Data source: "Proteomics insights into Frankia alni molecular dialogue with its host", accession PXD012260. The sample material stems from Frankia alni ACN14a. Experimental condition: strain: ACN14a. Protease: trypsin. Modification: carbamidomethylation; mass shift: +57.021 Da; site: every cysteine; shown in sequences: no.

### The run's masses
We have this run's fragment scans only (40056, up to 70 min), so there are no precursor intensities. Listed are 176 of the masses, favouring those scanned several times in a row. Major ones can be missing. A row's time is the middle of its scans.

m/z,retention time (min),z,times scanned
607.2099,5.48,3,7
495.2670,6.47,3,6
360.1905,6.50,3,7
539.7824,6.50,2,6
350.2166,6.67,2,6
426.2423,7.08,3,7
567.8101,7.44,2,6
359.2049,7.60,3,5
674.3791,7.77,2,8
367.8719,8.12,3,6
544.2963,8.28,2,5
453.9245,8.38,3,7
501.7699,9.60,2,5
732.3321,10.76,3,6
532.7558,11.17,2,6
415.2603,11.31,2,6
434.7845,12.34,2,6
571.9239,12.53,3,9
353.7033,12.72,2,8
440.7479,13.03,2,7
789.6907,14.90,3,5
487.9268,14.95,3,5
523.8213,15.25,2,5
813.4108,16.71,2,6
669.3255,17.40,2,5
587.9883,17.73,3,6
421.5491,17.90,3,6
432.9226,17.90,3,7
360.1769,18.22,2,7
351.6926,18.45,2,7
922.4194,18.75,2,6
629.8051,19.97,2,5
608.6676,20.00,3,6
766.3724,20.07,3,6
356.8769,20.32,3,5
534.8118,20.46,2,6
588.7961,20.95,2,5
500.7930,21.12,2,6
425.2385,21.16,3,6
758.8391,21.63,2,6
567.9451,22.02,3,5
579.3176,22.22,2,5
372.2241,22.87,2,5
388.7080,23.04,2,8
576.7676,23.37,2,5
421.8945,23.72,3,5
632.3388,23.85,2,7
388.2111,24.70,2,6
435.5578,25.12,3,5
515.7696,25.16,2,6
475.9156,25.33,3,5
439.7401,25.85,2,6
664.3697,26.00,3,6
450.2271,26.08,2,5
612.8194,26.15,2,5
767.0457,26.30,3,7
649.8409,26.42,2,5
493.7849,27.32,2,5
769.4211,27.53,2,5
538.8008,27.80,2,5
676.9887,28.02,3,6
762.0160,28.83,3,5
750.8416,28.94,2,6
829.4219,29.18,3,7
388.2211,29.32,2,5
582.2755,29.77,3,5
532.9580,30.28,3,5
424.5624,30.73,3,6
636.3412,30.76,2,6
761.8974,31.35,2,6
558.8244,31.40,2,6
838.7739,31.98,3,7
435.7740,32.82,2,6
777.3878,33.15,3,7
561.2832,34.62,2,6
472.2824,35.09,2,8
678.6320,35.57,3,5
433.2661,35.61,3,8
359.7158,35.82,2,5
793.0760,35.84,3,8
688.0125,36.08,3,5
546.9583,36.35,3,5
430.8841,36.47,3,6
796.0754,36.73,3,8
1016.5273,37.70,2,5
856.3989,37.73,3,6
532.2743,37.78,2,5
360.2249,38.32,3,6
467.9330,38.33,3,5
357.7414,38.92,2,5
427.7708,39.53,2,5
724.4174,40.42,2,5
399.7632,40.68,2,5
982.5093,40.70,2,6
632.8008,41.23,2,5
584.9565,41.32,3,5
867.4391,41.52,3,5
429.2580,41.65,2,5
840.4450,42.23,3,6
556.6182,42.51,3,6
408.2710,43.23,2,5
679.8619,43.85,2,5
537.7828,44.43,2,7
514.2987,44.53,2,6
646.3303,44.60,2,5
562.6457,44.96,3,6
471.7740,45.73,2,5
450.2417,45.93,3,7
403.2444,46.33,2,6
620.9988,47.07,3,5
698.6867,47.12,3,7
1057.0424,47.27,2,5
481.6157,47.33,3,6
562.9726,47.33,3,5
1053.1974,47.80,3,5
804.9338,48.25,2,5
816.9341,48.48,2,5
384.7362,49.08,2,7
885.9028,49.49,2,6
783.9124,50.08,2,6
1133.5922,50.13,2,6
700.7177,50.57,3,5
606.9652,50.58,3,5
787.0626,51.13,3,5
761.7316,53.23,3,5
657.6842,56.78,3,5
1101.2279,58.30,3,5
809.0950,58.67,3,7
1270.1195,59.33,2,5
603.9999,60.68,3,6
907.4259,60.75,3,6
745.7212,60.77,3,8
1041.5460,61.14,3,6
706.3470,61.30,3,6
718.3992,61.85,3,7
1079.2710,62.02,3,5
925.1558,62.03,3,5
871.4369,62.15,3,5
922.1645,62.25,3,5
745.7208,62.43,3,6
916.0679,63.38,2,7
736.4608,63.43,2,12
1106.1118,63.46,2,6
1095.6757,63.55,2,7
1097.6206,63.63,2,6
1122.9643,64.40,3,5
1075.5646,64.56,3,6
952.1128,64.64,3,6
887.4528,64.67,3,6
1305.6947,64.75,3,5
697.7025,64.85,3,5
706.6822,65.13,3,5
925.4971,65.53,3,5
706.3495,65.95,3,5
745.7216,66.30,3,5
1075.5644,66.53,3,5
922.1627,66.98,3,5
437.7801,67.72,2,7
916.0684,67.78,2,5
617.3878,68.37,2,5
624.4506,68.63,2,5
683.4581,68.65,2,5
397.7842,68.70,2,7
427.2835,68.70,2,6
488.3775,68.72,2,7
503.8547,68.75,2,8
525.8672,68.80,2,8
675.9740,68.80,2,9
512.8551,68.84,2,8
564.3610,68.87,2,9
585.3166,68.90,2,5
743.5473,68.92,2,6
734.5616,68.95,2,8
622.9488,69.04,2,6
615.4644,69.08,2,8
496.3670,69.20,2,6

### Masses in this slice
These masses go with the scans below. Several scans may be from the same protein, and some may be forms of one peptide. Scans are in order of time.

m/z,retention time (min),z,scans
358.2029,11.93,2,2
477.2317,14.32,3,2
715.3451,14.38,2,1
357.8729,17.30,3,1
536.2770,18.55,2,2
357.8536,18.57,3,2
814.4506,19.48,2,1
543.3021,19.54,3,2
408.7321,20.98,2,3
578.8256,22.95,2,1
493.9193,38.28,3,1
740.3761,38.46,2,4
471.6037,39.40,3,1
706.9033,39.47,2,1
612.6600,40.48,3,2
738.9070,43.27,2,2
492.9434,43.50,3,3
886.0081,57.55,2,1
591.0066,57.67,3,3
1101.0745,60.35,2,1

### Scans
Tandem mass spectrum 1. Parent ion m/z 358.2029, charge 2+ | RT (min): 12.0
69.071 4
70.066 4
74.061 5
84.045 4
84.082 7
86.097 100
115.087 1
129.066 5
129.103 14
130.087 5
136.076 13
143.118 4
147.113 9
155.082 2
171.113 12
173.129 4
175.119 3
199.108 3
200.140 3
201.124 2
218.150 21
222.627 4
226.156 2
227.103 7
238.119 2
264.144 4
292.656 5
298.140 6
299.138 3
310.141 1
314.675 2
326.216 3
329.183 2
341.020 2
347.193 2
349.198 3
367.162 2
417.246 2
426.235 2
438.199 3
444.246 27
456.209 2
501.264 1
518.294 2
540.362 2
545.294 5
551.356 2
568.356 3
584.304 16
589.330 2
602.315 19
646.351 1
Interpreted peaks:
* 70.066 = Imm-P
* 74.061 = Imm-T
* 84.045 = Imm-E-H2O
* 84.082 = Imm-K-NH3
* 86.097 = Imm-L/I
* 129.103 = y1-H2O+
* 130.087 = y1-NH3+
* 143.118 = a2+
* 147.113 = y1+
* 171.113 = b2+
* 199.108 = int TP
* 200.140 = y2-H2O+
* 201.124 = y2-NH3+
* 218.150 = y2+
* 222.627 = y4++
* 227.103 = int PE
* 264.144 = y5-H2O++
* 292.656 = y6-H2O++
* 298.140 = int PEA
* 329.183 = y3-H2O+
* 347.193 = y3+
* 349.198 = precursor-H2O++
* 426.235 = y4-H2O+
* 444.246 = y4+
* 545.294 = y5+
* 584.304 = y6-H2O+
* 602.315 = y6+
Proposed peptide: IGTPEAK
Assignment confidence: high, 99%

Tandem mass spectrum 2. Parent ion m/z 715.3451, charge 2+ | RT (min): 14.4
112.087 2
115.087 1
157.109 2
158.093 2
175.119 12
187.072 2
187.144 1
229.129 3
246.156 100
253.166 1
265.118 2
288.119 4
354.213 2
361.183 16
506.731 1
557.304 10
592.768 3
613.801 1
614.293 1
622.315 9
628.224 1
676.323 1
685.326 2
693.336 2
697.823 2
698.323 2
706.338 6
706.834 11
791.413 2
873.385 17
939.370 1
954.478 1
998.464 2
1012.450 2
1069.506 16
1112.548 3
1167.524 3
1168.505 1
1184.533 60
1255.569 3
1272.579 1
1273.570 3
Interpreted peaks:
* 112.087 = Imm-R-NH3
* 157.109 = y1-H2O+
* 158.093 = y1-NH3+
* 175.119 = y1+
* 187.072 = b2+
* 229.129 = y2-NH3+
* 246.156 = y2+
* 288.119 = b3+
* 361.183 = y3+
* 506.731 = y8-NH3++
* 557.304 = b5+
* 592.768 = b10++
* 613.801 = y10-NH3++
* 622.315 = y10++
* 706.338 = precursor-H2O++
* 706.834 = precursor-NH3++
* 791.413 = b7+
* 873.385 = y7+
* 954.478 = b8+
* 1012.450 = y8-NH3+
* 1069.506 = b9+
* 1184.533 = b10+
* 1255.569 = b11+
Proposed peptide: GETIRPHYDDAR
Assignment confidence: high, 99%

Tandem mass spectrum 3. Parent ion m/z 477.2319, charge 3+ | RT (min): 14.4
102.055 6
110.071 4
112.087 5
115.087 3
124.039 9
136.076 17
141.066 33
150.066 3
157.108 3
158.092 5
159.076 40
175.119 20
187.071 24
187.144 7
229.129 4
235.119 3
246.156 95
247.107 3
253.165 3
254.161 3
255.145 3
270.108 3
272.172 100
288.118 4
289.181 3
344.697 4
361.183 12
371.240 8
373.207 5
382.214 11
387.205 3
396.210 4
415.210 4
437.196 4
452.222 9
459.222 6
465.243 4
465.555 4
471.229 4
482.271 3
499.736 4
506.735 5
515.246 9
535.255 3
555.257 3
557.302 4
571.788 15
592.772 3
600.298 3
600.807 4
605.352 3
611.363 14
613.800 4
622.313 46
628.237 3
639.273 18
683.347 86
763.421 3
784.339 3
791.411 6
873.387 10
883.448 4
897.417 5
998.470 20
The same neutral mass as scan 2, in a different charge state and at about the same time. The peaks in common include scan 2's b5+, b7+, b10++, y1+, y2+, y3+, y7+ and y10++.
Interpreted peaks:
* 102.055 = Imm-E
* 110.071 = Imm-H
* 112.087 = Imm-R-NH3
* 136.076 = Imm-Y
* 157.108 = y1-H2O+
* 158.092 = y1-NH3+
* 159.076 = a2+
* 175.119 = y1+
* 187.071 = b2+
* 229.129 = y2-NH3+
* 235.119 = int PH
* 246.156 = y2+
* 254.161 = int RP
* 270.108 = b3-H2O+
* 288.118 = b3+
* 361.183 = y3+
* 371.240 = int TIR
* 387.205 = b7-H2O++
* 396.210 = b7++
* 415.210 = y10+++
* 437.196 = y7++
* 471.229 = precursor-H2O+++
* 506.735 = y8-NH3++
* 515.246 = y8++
* 535.255 = b9++
* 557.302 = b5+
* 571.788 = y9++
* 592.772 = b10++
* 613.800 = y10-NH3++
* 622.313 = y10++
* 628.237 = int PHYDD
* 639.273 = y5+
* 763.421 = a7+
* 791.411 = b7+
* 873.387 = y7+
Proposed peptide: GETIRPHYDDAR
Assignment confidence: high, 99%

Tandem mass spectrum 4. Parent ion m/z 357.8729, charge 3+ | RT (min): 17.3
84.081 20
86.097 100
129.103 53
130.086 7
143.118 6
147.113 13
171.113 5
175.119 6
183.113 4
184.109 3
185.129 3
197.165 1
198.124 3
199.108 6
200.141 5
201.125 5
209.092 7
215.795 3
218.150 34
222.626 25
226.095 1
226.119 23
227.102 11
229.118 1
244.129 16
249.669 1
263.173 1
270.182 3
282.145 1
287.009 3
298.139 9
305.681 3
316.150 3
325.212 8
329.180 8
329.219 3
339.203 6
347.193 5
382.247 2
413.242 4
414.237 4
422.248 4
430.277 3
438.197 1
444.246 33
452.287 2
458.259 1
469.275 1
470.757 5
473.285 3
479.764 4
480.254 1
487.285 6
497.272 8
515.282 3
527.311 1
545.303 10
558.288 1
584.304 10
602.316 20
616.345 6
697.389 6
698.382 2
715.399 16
Compared with scan 1, the neutral mass is about 356.21 Da heavier. Shared peaks include scan 1's y1+, y2+, y3+, y4+, y4++ and y6+.
Interpreted peaks:
* 84.081 = Imm-K-NH3
* 86.097 = Imm-L/I
* 129.103 = y1-H2O+
* 130.086 = y1-NH3+
* 143.118 = int IG-CO
* 147.113 = y1+
* 171.113 = int IG
* 199.108 = int TP
* 200.141 = y2-H2O+
* 201.125 = a2+
* 209.092 = int PE-H2O
* 218.150 = y2+
* 222.626 = y4++
* 227.102 = int PE
* 229.118 = b2+
* 244.129 = int DK
* 298.139 = int PEA
* 305.681 = b6-H2O++
* 329.180 = y3-H2O+
* 329.219 = a3+
* 339.203 = b3-H2O+
* 347.193 = y3+
* 413.242 = y8-H2O++
* 414.237 = int DKIG
* 422.248 = y8++
* 444.246 = y4+
* 452.287 = b4-H2O+
* 470.757 = y9-H2O++
* 479.764 = y9++
* 584.304 = y6-H2O+
* 602.316 = y6+
* 697.389 = y7-H2O+
* 715.399 = y7+
Proposed peptide: LDKIGTPEAK
Assignment confidence: high, 99%

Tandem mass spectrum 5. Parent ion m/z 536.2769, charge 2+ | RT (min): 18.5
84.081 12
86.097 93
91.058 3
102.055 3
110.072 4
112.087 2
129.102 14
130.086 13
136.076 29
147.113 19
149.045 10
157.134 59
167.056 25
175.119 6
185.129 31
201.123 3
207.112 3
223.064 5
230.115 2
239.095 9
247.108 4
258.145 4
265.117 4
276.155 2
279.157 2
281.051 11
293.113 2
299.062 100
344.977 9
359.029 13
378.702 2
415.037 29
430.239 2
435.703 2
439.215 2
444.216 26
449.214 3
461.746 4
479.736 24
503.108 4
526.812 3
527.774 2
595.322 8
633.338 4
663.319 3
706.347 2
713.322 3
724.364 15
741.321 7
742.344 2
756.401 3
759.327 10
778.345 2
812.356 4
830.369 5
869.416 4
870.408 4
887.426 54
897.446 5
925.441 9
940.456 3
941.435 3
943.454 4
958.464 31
Interpreted peaks:
* 84.081 = Imm-K-NH3
* 86.097 = Imm-L/I
* 102.055 = Imm-E
* 112.087 = Imm-R-NH3
* 129.102 = y1-H2O+
* 130.086 = y1-NH3+
* 136.076 = Imm-Y
* 147.113 = y1+
* 157.134 = a2+
* 185.129 = b2+
* 258.145 = y2-H2O+
* 265.117 = int YE-CO
* 276.155 = y2+
* 293.113 = int YE
* 435.703 = y6-NH3++
* 439.215 = y3+
* 444.216 = y6++
* 449.214 = int YER
* 479.736 = y7++
* 595.322 = y4+
* 633.338 = b5+
* 706.347 = y5-H2O+
* 724.364 = y5+
* 869.416 = y6-H2O+
* 870.408 = y6-NH3+
* 887.426 = y6+
* 897.446 = a7+
* 925.441 = b7+
* 940.456 = y7-H2O+
* 941.435 = y7-NH3+
* 958.464 = y7+
Proposed peptide: LAYERYEK
Assignment confidence: high, 99%

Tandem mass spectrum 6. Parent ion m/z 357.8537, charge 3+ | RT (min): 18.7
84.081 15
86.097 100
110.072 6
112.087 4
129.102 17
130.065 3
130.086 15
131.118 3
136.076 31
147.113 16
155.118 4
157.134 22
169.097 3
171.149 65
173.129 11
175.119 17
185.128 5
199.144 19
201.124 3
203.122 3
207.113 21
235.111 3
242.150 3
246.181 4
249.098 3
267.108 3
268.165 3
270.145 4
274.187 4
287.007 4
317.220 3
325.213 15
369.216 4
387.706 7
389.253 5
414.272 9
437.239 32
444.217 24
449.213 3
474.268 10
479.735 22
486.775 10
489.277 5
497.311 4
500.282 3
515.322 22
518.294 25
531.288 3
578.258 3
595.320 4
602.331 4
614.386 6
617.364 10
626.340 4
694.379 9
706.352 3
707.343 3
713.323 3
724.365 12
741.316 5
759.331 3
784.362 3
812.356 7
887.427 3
The same neutral mass as scan 5, at another charge and at about the same time. The peaks in common include scan 5's b2+, y1+, y4+, y5+, y6+, y6++ and y7++.
Interpreted peaks:
* 84.081 = Imm-K-NH3
* 86.097 = Imm-L/I
* 112.087 = Imm-R-NH3
* 129.102 = y1-H2O+
* 130.086 = y1-NH3+
* 136.076 = Imm-Y
* 147.113 = y1+
* 157.134 = a2+
* 185.128 = b2+
* 444.217 = y6++
* 449.213 = int YER
* 479.735 = y7++
* 578.258 = int ERYE
* 595.320 = y4+
* 706.352 = y5-H2O+
* 707.343 = y5-NH3+
* 724.365 = y5+
* 887.427 = y6+
Proposed peptide: LAYERYEK
Assignment confidence: high, 99%
Likely interfering peptide: VVTPAVK (2+, m/z 357.23): b2+ 199.144, y2+ 246.181, y3+ 317.220, y4+ 414.272, y5+ 515.322, y6+ 614.386

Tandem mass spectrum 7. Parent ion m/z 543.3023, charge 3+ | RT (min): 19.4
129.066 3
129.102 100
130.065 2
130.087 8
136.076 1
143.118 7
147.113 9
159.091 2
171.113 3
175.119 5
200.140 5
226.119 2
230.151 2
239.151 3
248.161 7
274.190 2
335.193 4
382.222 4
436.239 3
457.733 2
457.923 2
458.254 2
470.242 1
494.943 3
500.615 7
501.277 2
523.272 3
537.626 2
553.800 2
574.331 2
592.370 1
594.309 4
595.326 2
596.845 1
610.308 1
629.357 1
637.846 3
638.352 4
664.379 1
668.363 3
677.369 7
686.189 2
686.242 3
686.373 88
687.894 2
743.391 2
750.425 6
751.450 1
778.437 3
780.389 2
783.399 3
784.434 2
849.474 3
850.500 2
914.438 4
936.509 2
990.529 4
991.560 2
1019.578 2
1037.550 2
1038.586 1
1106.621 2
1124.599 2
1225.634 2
Interpreted peaks:
* 129.066 = b2+
* 129.102 = y1-H2O+
* 130.087 = y1-NH3+
* 147.113 = y1+
* 159.091 = Imm-W
* 200.140 = int AK
* 226.119 = int PQ
* 230.151 = y2-H2O+
* 239.151 = b3-H2O+
* 248.161 = y2+
* 335.193 = y3+
* 382.222 = int PQR
* 436.239 = y4+
* 500.615 = y13+++
* 523.272 = y5+
* 537.626 = precursor-NH3+++
* 594.309 = y6+
* 637.846 = y11++
* 638.352 = b12-H2O++
* 677.369 = y12-H2O++
* 686.373 = y12++
* 750.425 = y13++
* 778.437 = int PQRPLW
* 780.389 = y7+
* 990.529 = y9+
Proposed peptide: GAKPQRPLWASTSTK
Assignment confidence: high, 99%

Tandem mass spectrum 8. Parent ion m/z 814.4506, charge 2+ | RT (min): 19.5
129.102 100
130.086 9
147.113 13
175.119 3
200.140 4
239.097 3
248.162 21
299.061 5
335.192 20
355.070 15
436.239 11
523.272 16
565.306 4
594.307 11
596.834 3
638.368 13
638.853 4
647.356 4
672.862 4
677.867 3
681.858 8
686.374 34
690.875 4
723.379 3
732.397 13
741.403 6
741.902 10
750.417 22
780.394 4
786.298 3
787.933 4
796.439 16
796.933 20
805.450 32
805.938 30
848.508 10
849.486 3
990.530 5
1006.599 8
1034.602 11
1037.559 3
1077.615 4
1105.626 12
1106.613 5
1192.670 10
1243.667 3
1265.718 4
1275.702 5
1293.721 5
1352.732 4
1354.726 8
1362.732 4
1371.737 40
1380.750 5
Same neutral mass as scan 7, at another charge and at about the same time. Shared peaks include that scan's y3+, y4+, y5+, y6+, y7+, y9+, y12++ and y13++.
Interpreted peaks:
* 129.102 = y1-H2O+
* 130.086 = y1-NH3+
* 147.113 = y1+
* 200.140 = int AK
* 248.162 = y2+
* 335.192 = y3+
* 436.239 = y4+
* 523.272 = y5+
* 565.306 = y10-NH3++
* 594.307 = y6+
* 596.834 = b11++
* 638.368 = b6+
* 638.853 = b12-NH3++
* 647.356 = b12++
* 677.867 = y12-NH3++
* 681.858 = b13-H2O++
* 686.374 = y12++
* 690.875 = b13++
* 732.397 = b14-H2O++
* 741.403 = b14++
* 741.902 = y13-NH3++
* 750.417 = y13++
* 780.394 = y7+
* 805.450 = precursor-H2O++
* 805.938 = precursor-NH3++
* 848.508 = b8+
* 990.530 = y9+
* 1006.599 = a9+
* 1034.602 = b9+
* 1105.626 = b10+
* 1192.670 = b11+
* 1265.718 = a12+
* 1275.702 = b12-H2O+
* 1293.721 = b12+
* 1354.726 = y12-NH3+
* 1362.732 = b13-H2O+
* 1371.737 = y12+
* 1380.750 = b13+
Proposed peptide: GAKPQRPLWASTSTK
Assignment confidence: high, 99%

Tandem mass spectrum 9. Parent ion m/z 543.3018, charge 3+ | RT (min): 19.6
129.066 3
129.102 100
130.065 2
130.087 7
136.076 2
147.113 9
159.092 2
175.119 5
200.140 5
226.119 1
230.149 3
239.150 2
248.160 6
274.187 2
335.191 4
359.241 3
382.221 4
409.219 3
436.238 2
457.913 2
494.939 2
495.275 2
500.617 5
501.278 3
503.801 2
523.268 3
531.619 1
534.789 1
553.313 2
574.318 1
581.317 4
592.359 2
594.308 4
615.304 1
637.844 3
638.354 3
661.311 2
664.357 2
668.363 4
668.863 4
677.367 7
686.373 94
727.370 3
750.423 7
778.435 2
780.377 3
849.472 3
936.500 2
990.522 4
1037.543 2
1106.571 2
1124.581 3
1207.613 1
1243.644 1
The same precursor as scan 7 and at about the same time. Shared peaks include that scan's y5+, y6+, y7+, y9+, y11++, y12++, y13++ and y13+++.
Interpreted peaks:
* 129.066 = b2+
* 129.102 = y1-H2O+
* 130.087 = y1-NH3+
* 147.113 = y1+
* 159.092 = y3-H2O++
* 200.140 = int AK
* 226.119 = int PQ
* 230.149 = y2-H2O+
* 239.150 = b3-H2O+
* 248.160 = y2+
* 335.191 = y3+
* 382.221 = int PQR
* 436.238 = y4+
* 457.913 = y12+++
* 500.617 = y13+++
* 523.268 = y5+
* 553.313 = b10++
* 592.359 = int PQRPL
* 594.308 = y6+
* 637.844 = y11++
* 638.354 = b12-H2O++
* 677.367 = y12-H2O++
* 686.373 = y12++
* 750.423 = y13++
* 778.435 = int PQRPLW
* 780.377 = y7+
* 990.522 = y9+
Proposed peptide: GAKPQRPLWASTSTK
Assignment confidence: high, 99%

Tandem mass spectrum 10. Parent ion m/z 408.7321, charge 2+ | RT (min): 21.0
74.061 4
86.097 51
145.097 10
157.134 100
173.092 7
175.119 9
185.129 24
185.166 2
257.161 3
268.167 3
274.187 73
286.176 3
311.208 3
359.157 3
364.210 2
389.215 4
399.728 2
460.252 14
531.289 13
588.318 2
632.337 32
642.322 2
Interpreted peaks:
* 74.061 = Imm-T
* 86.097 = Imm-L/I
* 145.097 = int TA-CO
* 157.134 = a2+
* 173.092 = int TA
* 175.119 = y1+
* 185.129 = b2+
* 257.161 = y2-NH3+
* 268.167 = b3-H2O+
* 274.187 = y2+
* 286.176 = b3+
* 359.157 = int TAAD
* 364.210 = y7-H2O++
* 389.215 = y3+
* 399.728 = precursor-H2O++
* 460.252 = y4+
* 531.289 = y5+
* 632.337 = y6+
Proposed peptide: AITAADVR
Assignment confidence: high, 99%

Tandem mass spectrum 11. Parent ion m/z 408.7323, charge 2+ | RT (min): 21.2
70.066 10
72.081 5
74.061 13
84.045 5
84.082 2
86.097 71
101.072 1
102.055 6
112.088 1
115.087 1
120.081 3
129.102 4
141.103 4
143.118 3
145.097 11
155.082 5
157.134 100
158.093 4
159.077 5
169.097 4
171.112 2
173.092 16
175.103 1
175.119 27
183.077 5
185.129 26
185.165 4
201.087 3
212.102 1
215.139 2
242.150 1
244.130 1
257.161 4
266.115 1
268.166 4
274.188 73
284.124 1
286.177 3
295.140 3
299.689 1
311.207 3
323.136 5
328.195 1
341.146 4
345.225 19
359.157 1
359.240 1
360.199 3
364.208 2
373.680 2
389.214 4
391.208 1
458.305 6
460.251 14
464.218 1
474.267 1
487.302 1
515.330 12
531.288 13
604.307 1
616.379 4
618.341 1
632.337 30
Same precursor as scan 10 and at about the same time. The peaks in common include that scan's b2+, b3+, y1+, y2+, y3+, y4+, y5+ and y6+.
Interpreted peaks:
* 72.081 = Imm-V
* 74.061 = Imm-T
* 86.097 = Imm-L/I
* 112.088 = Imm-R-NH3
* 145.097 = int TA-CO
* 155.082 = int TA-H2O
* 157.134 = a2+
* 158.093 = y1-NH3+
* 173.092 = int TA
* 175.119 = y1+
* 185.129 = b2+
* 215.139 = int IT
* 244.130 = int TAA
* 257.161 = y2-NH3+
* 268.166 = b3-H2O+
* 274.188 = y2+
* 286.177 = b3+
* 359.157 = int TAAD
* 364.208 = y7-H2O++
* 389.214 = y3+
* 460.251 = y4+
* 531.288 = y5+
* 632.337 = y6+
Proposed peptide: AITAADVR
Assignment confidence: fairly high, 95%

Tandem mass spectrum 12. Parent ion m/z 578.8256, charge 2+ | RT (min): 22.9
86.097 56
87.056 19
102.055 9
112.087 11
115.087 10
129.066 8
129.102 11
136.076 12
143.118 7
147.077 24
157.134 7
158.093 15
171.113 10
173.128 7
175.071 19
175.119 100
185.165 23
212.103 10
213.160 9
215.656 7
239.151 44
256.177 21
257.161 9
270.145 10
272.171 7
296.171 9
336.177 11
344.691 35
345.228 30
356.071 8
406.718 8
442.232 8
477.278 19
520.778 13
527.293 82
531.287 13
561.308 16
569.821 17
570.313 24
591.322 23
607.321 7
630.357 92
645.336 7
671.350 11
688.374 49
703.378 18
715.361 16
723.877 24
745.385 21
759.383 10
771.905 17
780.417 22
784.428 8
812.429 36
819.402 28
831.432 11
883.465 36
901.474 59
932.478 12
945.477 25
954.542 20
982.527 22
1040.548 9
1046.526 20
Interpreted peaks:
* 102.055 = Imm-E
* 112.087 = Imm-R-NH3
* 143.118 = int AV-CO
* 158.093 = y1-NH3+
* 171.113 = int AV
* 175.119 = y1+
* 239.151 = b2-NH3+
* 256.177 = b2+
* 257.161 = y2-NH3+
* 296.171 = b3-NH3+
* 345.228 = y3+
* 406.718 = b8++
* 442.232 = b9++
* 520.778 = y10-NH3++
* 527.293 = b5+
* 531.287 = y5+
* 569.821 = precursor-H2O++
* 570.313 = precursor-NH3++
* 630.357 = y6+
* 745.385 = y7+
* 784.428 = a8+
* 812.429 = b8+
* 883.465 = b9+
* 901.474 = y9+
* 954.542 = a10+
* 982.527 = b10+
* 1040.548 = y10-NH3+
Proposed peptide: VRGVDVGEAVR
Assignment confidence: high, 99%

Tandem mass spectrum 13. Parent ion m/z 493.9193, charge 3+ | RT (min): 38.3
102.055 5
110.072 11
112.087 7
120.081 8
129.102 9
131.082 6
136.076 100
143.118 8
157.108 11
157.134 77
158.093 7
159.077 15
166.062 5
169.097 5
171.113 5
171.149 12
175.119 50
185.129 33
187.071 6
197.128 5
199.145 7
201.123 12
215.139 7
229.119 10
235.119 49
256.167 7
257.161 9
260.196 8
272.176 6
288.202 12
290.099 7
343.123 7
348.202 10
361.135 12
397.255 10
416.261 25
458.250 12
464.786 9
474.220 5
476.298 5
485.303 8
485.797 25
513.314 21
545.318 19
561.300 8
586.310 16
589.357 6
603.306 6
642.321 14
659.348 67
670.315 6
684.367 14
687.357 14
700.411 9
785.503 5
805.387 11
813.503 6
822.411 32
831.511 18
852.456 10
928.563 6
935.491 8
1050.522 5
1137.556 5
Interpreted peaks:
* 102.055 = Imm-E
* 112.087 = Imm-R-NH3
* 131.082 = int AS-CO
* 136.076 = Imm-Y
* 157.108 = y1-H2O+
* 157.134 = a2+
* 158.093 = y1-NH3+
* 159.077 = int AS
* 175.119 = y1+
* 185.129 = b2+
* 201.123 = int DL-CO
* 229.119 = int DL
* 256.167 = b3+
* 288.202 = y2+
* 290.099 = int SSD
* 361.135 = int ASSD
* 416.261 = y3+
* 642.321 = y5-NH3+
* 659.348 = y5+
* 805.387 = y6-NH3+
* 822.411 = y6+
* 935.491 = y7+
* 1050.522 = y8+
* 1137.556 = y9+
Proposed peptide: AIASSDLYNEQLR
Assignment confidence: high, 99%

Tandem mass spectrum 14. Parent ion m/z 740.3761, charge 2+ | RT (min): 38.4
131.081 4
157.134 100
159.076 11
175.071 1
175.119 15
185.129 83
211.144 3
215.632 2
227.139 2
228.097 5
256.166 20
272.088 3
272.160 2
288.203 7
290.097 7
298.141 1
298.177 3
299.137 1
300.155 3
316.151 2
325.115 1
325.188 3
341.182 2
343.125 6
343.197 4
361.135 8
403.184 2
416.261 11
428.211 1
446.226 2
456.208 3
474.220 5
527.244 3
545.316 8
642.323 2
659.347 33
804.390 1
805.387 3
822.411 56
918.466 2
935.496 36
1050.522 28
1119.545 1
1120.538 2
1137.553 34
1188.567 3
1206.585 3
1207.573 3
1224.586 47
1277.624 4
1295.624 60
The same neutral mass as scan 13, at another charge and at about the same time. The peaks in common include scan 13's y1+, y2+, y3+, y5+, y6+, y7+, y8+ and y9+.
Interpreted peaks:
* 131.081 = int AS-CO
* 157.134 = a2+
* 159.076 = int AS
* 175.071 = int SS
* 175.119 = y1+
* 185.129 = b2+
* 256.166 = b3+
* 272.088 = int SSD-H2O
* 272.160 = int IAS
* 288.203 = y2+
* 290.097 = int SSD
* 298.141 = int SDL-H2O
* 316.151 = int SDL
* 325.188 = b4-H2O+
* 343.197 = b4+
* 361.135 = int ASSD
* 403.184 = int SSDL
* 416.261 = y3+
* 527.244 = b6-H2O+
* 642.323 = y5-NH3+
* 659.347 = y5+
* 805.387 = y6-NH3+
* 822.411 = y6+
* 918.466 = y7-NH3+
* 935.496 = y7+
* 1050.522 = y8+
* 1119.545 = y9-H2O+
* 1137.553 = y9+
* 1206.585 = y10-H2O+
* 1224.586 = y10+
* 1277.624 = y11-H2O+
* 1295.624 = y11+
Proposed peptide: AIASSDLYNEQLR
Assignment confidence: high, 99%

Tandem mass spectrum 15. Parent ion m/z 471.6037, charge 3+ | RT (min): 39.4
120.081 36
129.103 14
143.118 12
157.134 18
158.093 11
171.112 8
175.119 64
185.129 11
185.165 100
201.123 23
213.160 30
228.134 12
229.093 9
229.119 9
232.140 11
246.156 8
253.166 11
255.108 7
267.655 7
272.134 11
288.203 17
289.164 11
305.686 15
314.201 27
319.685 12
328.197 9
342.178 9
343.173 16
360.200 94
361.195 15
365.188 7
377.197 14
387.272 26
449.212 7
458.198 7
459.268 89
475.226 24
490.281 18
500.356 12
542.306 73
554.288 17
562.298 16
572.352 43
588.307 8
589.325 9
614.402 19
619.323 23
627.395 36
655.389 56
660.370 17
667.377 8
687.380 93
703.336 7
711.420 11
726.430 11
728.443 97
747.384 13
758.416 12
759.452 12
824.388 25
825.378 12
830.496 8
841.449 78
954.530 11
Interpreted peaks:
* 143.118 = int VA-CO
* 157.134 = int LA-CO
* 158.093 = y1-NH3+
* 171.112 = int VA
* 175.119 = y1+
* 185.129 = int LA
* 185.165 = int LV-CO
* 201.123 = int DL-CO
* 213.160 = int LV
* 228.134 = int NL
* 229.119 = int DL
* 253.166 = b2-NH3+
* 272.134 = y2-NH3+
* 289.164 = y2+
* 319.685 = b6-NH3++
* 328.197 = b6++
* 343.173 = y3-NH3+
* 360.200 = y3+
* 459.268 = y4+
* 542.306 = b5+
* 572.352 = y5+
* 627.395 = a6+
* 655.389 = b6+
* 687.380 = y6+
* 726.430 = b7+
* 758.416 = y7+
* 841.449 = b8+
* 954.530 = b9+
Proposed peptide: LRTGNLADLVANR
Assignment confidence: high, 99%

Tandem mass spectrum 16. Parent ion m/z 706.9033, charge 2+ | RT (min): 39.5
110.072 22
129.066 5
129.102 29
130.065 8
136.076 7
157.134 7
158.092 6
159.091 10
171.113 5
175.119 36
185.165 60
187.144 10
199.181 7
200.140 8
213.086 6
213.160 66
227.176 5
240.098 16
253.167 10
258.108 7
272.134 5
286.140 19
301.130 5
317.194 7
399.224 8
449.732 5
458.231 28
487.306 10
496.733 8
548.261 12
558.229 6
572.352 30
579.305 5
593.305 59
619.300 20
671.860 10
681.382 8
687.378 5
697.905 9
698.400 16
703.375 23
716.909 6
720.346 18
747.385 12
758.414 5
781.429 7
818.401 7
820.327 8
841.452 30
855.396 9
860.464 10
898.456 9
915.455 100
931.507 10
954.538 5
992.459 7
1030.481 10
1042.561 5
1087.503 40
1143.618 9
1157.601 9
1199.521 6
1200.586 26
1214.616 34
The same neutral mass as scan 15, in a different charge state and at about the same time. Recurring here: that scan's b8+, b9+, y1+, y5+, y6+ and y7+.
Interpreted peaks:
* 158.092 = y1-NH3+
* 175.119 = y1+
* 253.167 = b2-NH3+
* 272.134 = y2-NH3+
* 572.352 = y5+
* 687.378 = y6+
* 758.414 = y7+
* 841.452 = b8+
* 954.538 = b9+
* 1042.561 = y10+
* 1143.618 = y11+
Proposed peptide: LRTGNLADLVANR
Assignment confidence: high, 99%
Likely interfering peptide: VLLGDPDSEAVAAR (2+, m/z 706.87): b2+ 213.160, y3+ 317.194, y7+ 703.375, y8+ 818.401, y9+ 915.455, y10+ 1030.481, y11+ 1087.503, y12+ 1200.586

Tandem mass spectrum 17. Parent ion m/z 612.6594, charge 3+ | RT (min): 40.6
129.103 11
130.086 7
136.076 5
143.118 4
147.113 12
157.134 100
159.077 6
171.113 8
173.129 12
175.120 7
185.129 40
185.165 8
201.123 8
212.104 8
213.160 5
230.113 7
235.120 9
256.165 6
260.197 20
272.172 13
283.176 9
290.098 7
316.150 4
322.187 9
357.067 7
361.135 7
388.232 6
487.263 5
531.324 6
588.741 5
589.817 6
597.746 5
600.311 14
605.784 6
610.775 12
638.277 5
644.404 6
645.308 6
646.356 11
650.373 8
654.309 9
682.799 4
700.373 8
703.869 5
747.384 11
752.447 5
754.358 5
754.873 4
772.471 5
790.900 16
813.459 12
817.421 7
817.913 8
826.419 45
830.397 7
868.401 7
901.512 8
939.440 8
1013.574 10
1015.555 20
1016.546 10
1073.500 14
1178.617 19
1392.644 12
Against scan 14, this peptide measures about 356.22 Da heavier. The peaks in common include that scan's b2+ and b3+. Shifted by that mass: scan 14's y3+ to 772.471 (y6+ here), y5+ to 1015.555 (y8+ here), y6+ to 1178.617 (y9+ here).
Interpreted peaks:
* 129.103 = y1-H2O+
* 130.086 = y1-NH3+
* 136.076 = Imm-Y
* 147.113 = y1+
* 157.134 = a2+
* 159.077 = int AS
* 185.129 = b2+
* 256.165 = b3+
* 260.197 = y2+
* 290.098 = int SSD
* 316.150 = int SDL
* 361.135 = int ASSD
* 531.324 = y4+
* 589.817 = y9++
* 644.404 = y5+
* 646.356 = y10++
* 703.869 = y11++
* 747.384 = y12++
* 772.471 = y6+
* 790.900 = y13++
* 817.421 = y14-H2O++
* 817.913 = y14-NH3++
* 826.419 = y14++
* 901.512 = y7+
* 1015.555 = y8+
* 1178.617 = y9+
Proposed peptide: AIASSDLYNEQLRDLK
Assignment confidence: fairly high, 90%

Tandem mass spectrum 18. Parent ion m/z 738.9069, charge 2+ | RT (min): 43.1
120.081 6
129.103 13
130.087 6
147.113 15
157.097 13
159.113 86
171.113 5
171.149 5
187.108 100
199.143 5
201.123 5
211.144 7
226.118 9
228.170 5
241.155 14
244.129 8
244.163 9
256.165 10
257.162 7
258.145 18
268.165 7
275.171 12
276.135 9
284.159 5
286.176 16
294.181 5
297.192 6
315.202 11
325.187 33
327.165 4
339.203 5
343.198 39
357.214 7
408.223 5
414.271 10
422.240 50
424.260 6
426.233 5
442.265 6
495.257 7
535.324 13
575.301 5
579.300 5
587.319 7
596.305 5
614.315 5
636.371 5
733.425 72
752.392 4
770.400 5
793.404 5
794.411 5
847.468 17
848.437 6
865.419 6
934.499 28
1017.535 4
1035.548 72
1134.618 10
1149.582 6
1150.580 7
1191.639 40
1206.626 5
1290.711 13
Interpreted peaks:
* 120.081 = Imm-F
* 129.103 = y1-H2O+
* 130.087 = y1-NH3+
* 147.113 = y1+
* 157.097 = int VG
* 159.113 = a2+
* 171.149 = int VV-CO
* 187.108 = b2+
* 199.143 = int VV
* 201.123 = int VT
* 256.165 = int VVG
* 257.162 = y2-H2O+
* 258.145 = y2-NH3+
* 268.165 = b3-H2O+
* 275.171 = y2+
* 276.135 = int FQ
* 286.176 = b3+
* 325.187 = b4-H2O+
* 343.198 = b4+
* 357.214 = int VGVT
* 414.271 = a5+
* 422.240 = y3+
* 424.260 = b5-H2O+
* 426.233 = int NPTI
* 442.265 = b5+
* 535.324 = y4+
* 587.319 = y11-H2O++
* 636.371 = y5+
* 733.425 = y6+
* 847.468 = y7+
* 934.499 = y8+
* 1017.535 = y9-H2O+
* 1035.548 = y9+
* 1134.618 = y10+
* 1191.639 = y11+
* 1290.711 = y12+
Proposed peptide: SVVGVTSNPTIFQK
Assignment confidence: high, 99%
Likely interfering peptide: QEGNHTVVVVGGEIDVYTAPK (3+, m/z 738.05): y2+ 244.163, y3+ 315.202, y7+ 793.404, b8+ 865.419, y11+ 1149.582

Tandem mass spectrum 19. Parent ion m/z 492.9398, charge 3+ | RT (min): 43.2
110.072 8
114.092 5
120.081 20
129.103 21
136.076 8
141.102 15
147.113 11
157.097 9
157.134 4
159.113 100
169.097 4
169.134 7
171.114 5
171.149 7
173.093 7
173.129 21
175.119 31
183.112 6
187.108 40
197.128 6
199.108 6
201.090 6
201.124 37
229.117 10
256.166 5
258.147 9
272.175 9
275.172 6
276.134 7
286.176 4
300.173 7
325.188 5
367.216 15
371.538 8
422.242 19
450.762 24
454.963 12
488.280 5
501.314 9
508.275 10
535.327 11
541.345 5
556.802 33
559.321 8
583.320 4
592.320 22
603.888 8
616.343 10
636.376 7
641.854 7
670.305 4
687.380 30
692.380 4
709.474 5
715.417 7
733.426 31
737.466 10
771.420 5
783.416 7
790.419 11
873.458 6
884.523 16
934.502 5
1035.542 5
Same neutral mass as scan 18, at another charge and at about the same time. The peaks in common include that scan's y1+, y2+, y3+, y4+, y5+, y6+, y8+ and y9+.
Interpreted peaks:
* 120.081 = Imm-F
* 129.103 = y1-H2O+
* 147.113 = y1+
* 159.113 = a2+
* 169.097 = b2-H2O+
* 187.108 = b2+
* 256.166 = int VVG
* 258.147 = y2-NH3+
* 275.172 = y2+
* 286.176 = b3+
* 325.188 = b4-H2O+
* 367.216 = y6++
* 422.242 = y3+
* 535.327 = y4+
* 636.376 = y5+
* 715.417 = y6-H2O+
* 733.426 = y6+
* 934.502 = y8+
* 1035.542 = y9+
Proposed peptide: SVVGVTSNPTIFQK
Assignment confidence: high, 99%
Likely interfering peptide: LWADAIAAR (2+, m/z 493.78): y1+ 175.119, b2+ 300.173, y5+ 501.314, y6+ 616.343, y7+ 687.380, y8+ 873.458

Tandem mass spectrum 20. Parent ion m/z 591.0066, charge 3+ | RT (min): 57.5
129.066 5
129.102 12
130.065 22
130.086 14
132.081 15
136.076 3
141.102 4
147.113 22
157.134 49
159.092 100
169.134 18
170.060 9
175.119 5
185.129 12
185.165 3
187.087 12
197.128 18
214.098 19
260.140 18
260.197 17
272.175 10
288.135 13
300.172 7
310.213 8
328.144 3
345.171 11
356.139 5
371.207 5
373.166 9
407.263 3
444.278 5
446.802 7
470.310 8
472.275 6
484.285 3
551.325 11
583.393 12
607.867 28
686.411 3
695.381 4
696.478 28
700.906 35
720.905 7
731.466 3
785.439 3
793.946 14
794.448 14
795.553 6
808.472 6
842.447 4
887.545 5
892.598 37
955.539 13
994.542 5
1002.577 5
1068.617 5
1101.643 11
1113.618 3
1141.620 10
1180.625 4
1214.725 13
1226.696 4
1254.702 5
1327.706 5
Interpreted peaks:
* 129.102 = y1-H2O+
* 130.086 = y1-NH3+
* 147.113 = y1+
* 157.134 = a2+
* 159.092 = Imm-W
* 185.129 = b2+
* 260.197 = y2+
* 272.175 = int LW-CO
* 300.172 = int LW
* 345.171 = int WW-CO
* 371.207 = b3+
* 373.166 = int WW
* 407.263 = y3+
* 444.278 = y7++
* 484.285 = int LVDR
* 551.325 = y9++
* 607.867 = y10++
* 700.906 = y11++
* 785.439 = y12-NH3++
* 793.946 = y12++
* 794.448 = y12++ iso1
* 887.545 = y7+
* 1002.577 = y8+
* 1101.643 = y9+
* 1214.725 = y10+
Proposed peptide: ALWWLVDRPNLFIK
Assignment confidence: high, 99%
Likely interfering peptide: TWPVLIVPVR (2+, m/z 590.37): y1+ 175.119, b2+ 288.135, y4+ 470.310, y5+ 583.393, y6+ 696.478, y8+ 892.598

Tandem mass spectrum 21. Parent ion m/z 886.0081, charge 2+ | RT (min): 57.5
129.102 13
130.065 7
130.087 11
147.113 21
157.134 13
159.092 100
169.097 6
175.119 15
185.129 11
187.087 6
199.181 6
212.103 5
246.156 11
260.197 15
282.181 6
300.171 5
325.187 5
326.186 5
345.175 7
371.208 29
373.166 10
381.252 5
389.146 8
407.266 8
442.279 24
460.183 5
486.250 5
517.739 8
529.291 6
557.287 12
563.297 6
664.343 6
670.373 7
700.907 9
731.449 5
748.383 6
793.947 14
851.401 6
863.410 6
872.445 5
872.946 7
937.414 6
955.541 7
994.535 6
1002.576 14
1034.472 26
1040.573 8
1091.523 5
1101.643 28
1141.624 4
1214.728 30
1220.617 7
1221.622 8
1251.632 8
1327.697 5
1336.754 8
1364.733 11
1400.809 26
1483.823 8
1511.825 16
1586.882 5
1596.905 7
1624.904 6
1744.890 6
The same neutral mass as scan 20, in a different charge state and at about the same time. Shared peaks include that scan's y1+, y2+, y3+, y8+, y9+, y10+, y11++ and y12++.
Interpreted peaks:
* 129.102 = y1-H2O+
* 130.087 = y1-NH3+
* 147.113 = y1+
* 157.134 = a2+
* 159.092 = Imm-W
* 185.129 = b2+
* 212.103 = int PN
* 260.197 = y2+
* 300.171 = int LW
* 325.187 = int PNL
* 371.208 = b3+
* 373.166 = int WW
* 407.266 = y3+
* 486.250 = int LWW
* 529.291 = a4+
* 557.287 = b4+
* 670.373 = b5+
* 700.907 = y11++
* 731.449 = y6+
* 793.947 = y12++
* 1002.576 = y8+
* 1040.573 = b8+
* 1101.643 = y9+
* 1214.728 = y10+
* 1400.809 = y11+
* 1483.823 = a12+
* 1511.825 = b12+
* 1586.882 = y12+
* 1596.905 = a13+
* 1624.904 = b13+
Proposed peptide: ALWWLVDRPNLFIK
Assignment confidence: high, 99%

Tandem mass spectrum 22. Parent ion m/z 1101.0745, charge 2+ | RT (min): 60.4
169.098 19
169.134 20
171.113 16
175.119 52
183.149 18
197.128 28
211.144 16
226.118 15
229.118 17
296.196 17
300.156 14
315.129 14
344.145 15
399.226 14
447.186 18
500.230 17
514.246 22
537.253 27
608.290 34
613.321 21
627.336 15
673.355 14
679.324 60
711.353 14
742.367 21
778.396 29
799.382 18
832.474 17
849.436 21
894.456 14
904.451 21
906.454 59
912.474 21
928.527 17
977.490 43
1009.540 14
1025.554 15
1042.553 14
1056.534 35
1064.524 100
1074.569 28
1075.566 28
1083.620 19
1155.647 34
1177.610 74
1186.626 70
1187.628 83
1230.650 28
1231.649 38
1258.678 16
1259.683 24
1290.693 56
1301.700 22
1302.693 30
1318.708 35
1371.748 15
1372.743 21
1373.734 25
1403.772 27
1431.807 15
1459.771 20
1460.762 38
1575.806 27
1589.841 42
Interpreted peaks:
* 175.119 = y1+
* 778.396 = y15-NH3++
* 904.451 = y7+
* 1056.534 = y9-H2O+
* 1074.569 = y9+
* 1075.566 = y9+ iso1
* 1155.647 = y10-H2O+
* 1230.650 = y11+
* 1231.649 = y11+ iso1
* 1301.700 = y12+
* 1302.693 = y12+ iso1
* 1372.743 = y13+
* 1459.771 = y14+
* 1460.762 = y14+ iso1
Proposed peptide: SNPLSELSAAGVAVWLDDISR at M+1
Assignment confidence: low, 50%
Competing matches: SN[+0.9840]PLSELSAAGVAVWLDDISR - very low, 15%
A deamidated peptide is hard to tell from a heavier isotope of the unmodified one.

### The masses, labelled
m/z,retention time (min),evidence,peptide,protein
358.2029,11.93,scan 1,IGTPEAK,tal
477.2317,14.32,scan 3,GETIRPHYDDAR,tal
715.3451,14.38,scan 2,GETIRPHYDDAR,tal
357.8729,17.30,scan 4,LDKIGTPEAK,tal
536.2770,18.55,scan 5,LAYERYEK,tal
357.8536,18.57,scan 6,LAYERYEK,tal
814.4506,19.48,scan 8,GAKPQRPLWASTSTK,tal
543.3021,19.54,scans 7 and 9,GAKPQRPLWASTSTK,tal
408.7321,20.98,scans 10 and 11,AITAADVR,tal
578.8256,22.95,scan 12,VRGVDVGEAVR,tal
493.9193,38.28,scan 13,AIASSDLYNEQLR,tal
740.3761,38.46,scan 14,AIASSDLYNEQLR,tal
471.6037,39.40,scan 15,LRTGNLADLVANR,tal
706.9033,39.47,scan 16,LRTGNLADLVANR,tal
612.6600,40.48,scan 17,AIASSDLYNEQLRDLK,tal
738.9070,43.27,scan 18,SVVGVTSNPTIFQK,tal
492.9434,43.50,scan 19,SVVGVTSNPTIFQK,tal
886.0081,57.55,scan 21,ALWWLVDRPNLFIK,tal
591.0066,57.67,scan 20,ALWWLVDRPNLFIK,tal
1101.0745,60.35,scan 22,SNPLSELSAAGVAVWLDDISR at M+1 (uncertain),"tal, if the peptide is right"

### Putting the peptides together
- Scans 1, 2, 3, 4, 5, 6, 7, 8, 9, 10, 11, 12, 13, 14, 15, 16, 17, 18, 19, 20 and 21: 12 peptides of Transaldolase (tal, Q0RH18). These scans cover residues 25-86, 127-140, 215-224, 237-244, 258-272 and 310-321 of its 371 residues. Scan 22 may belong here too.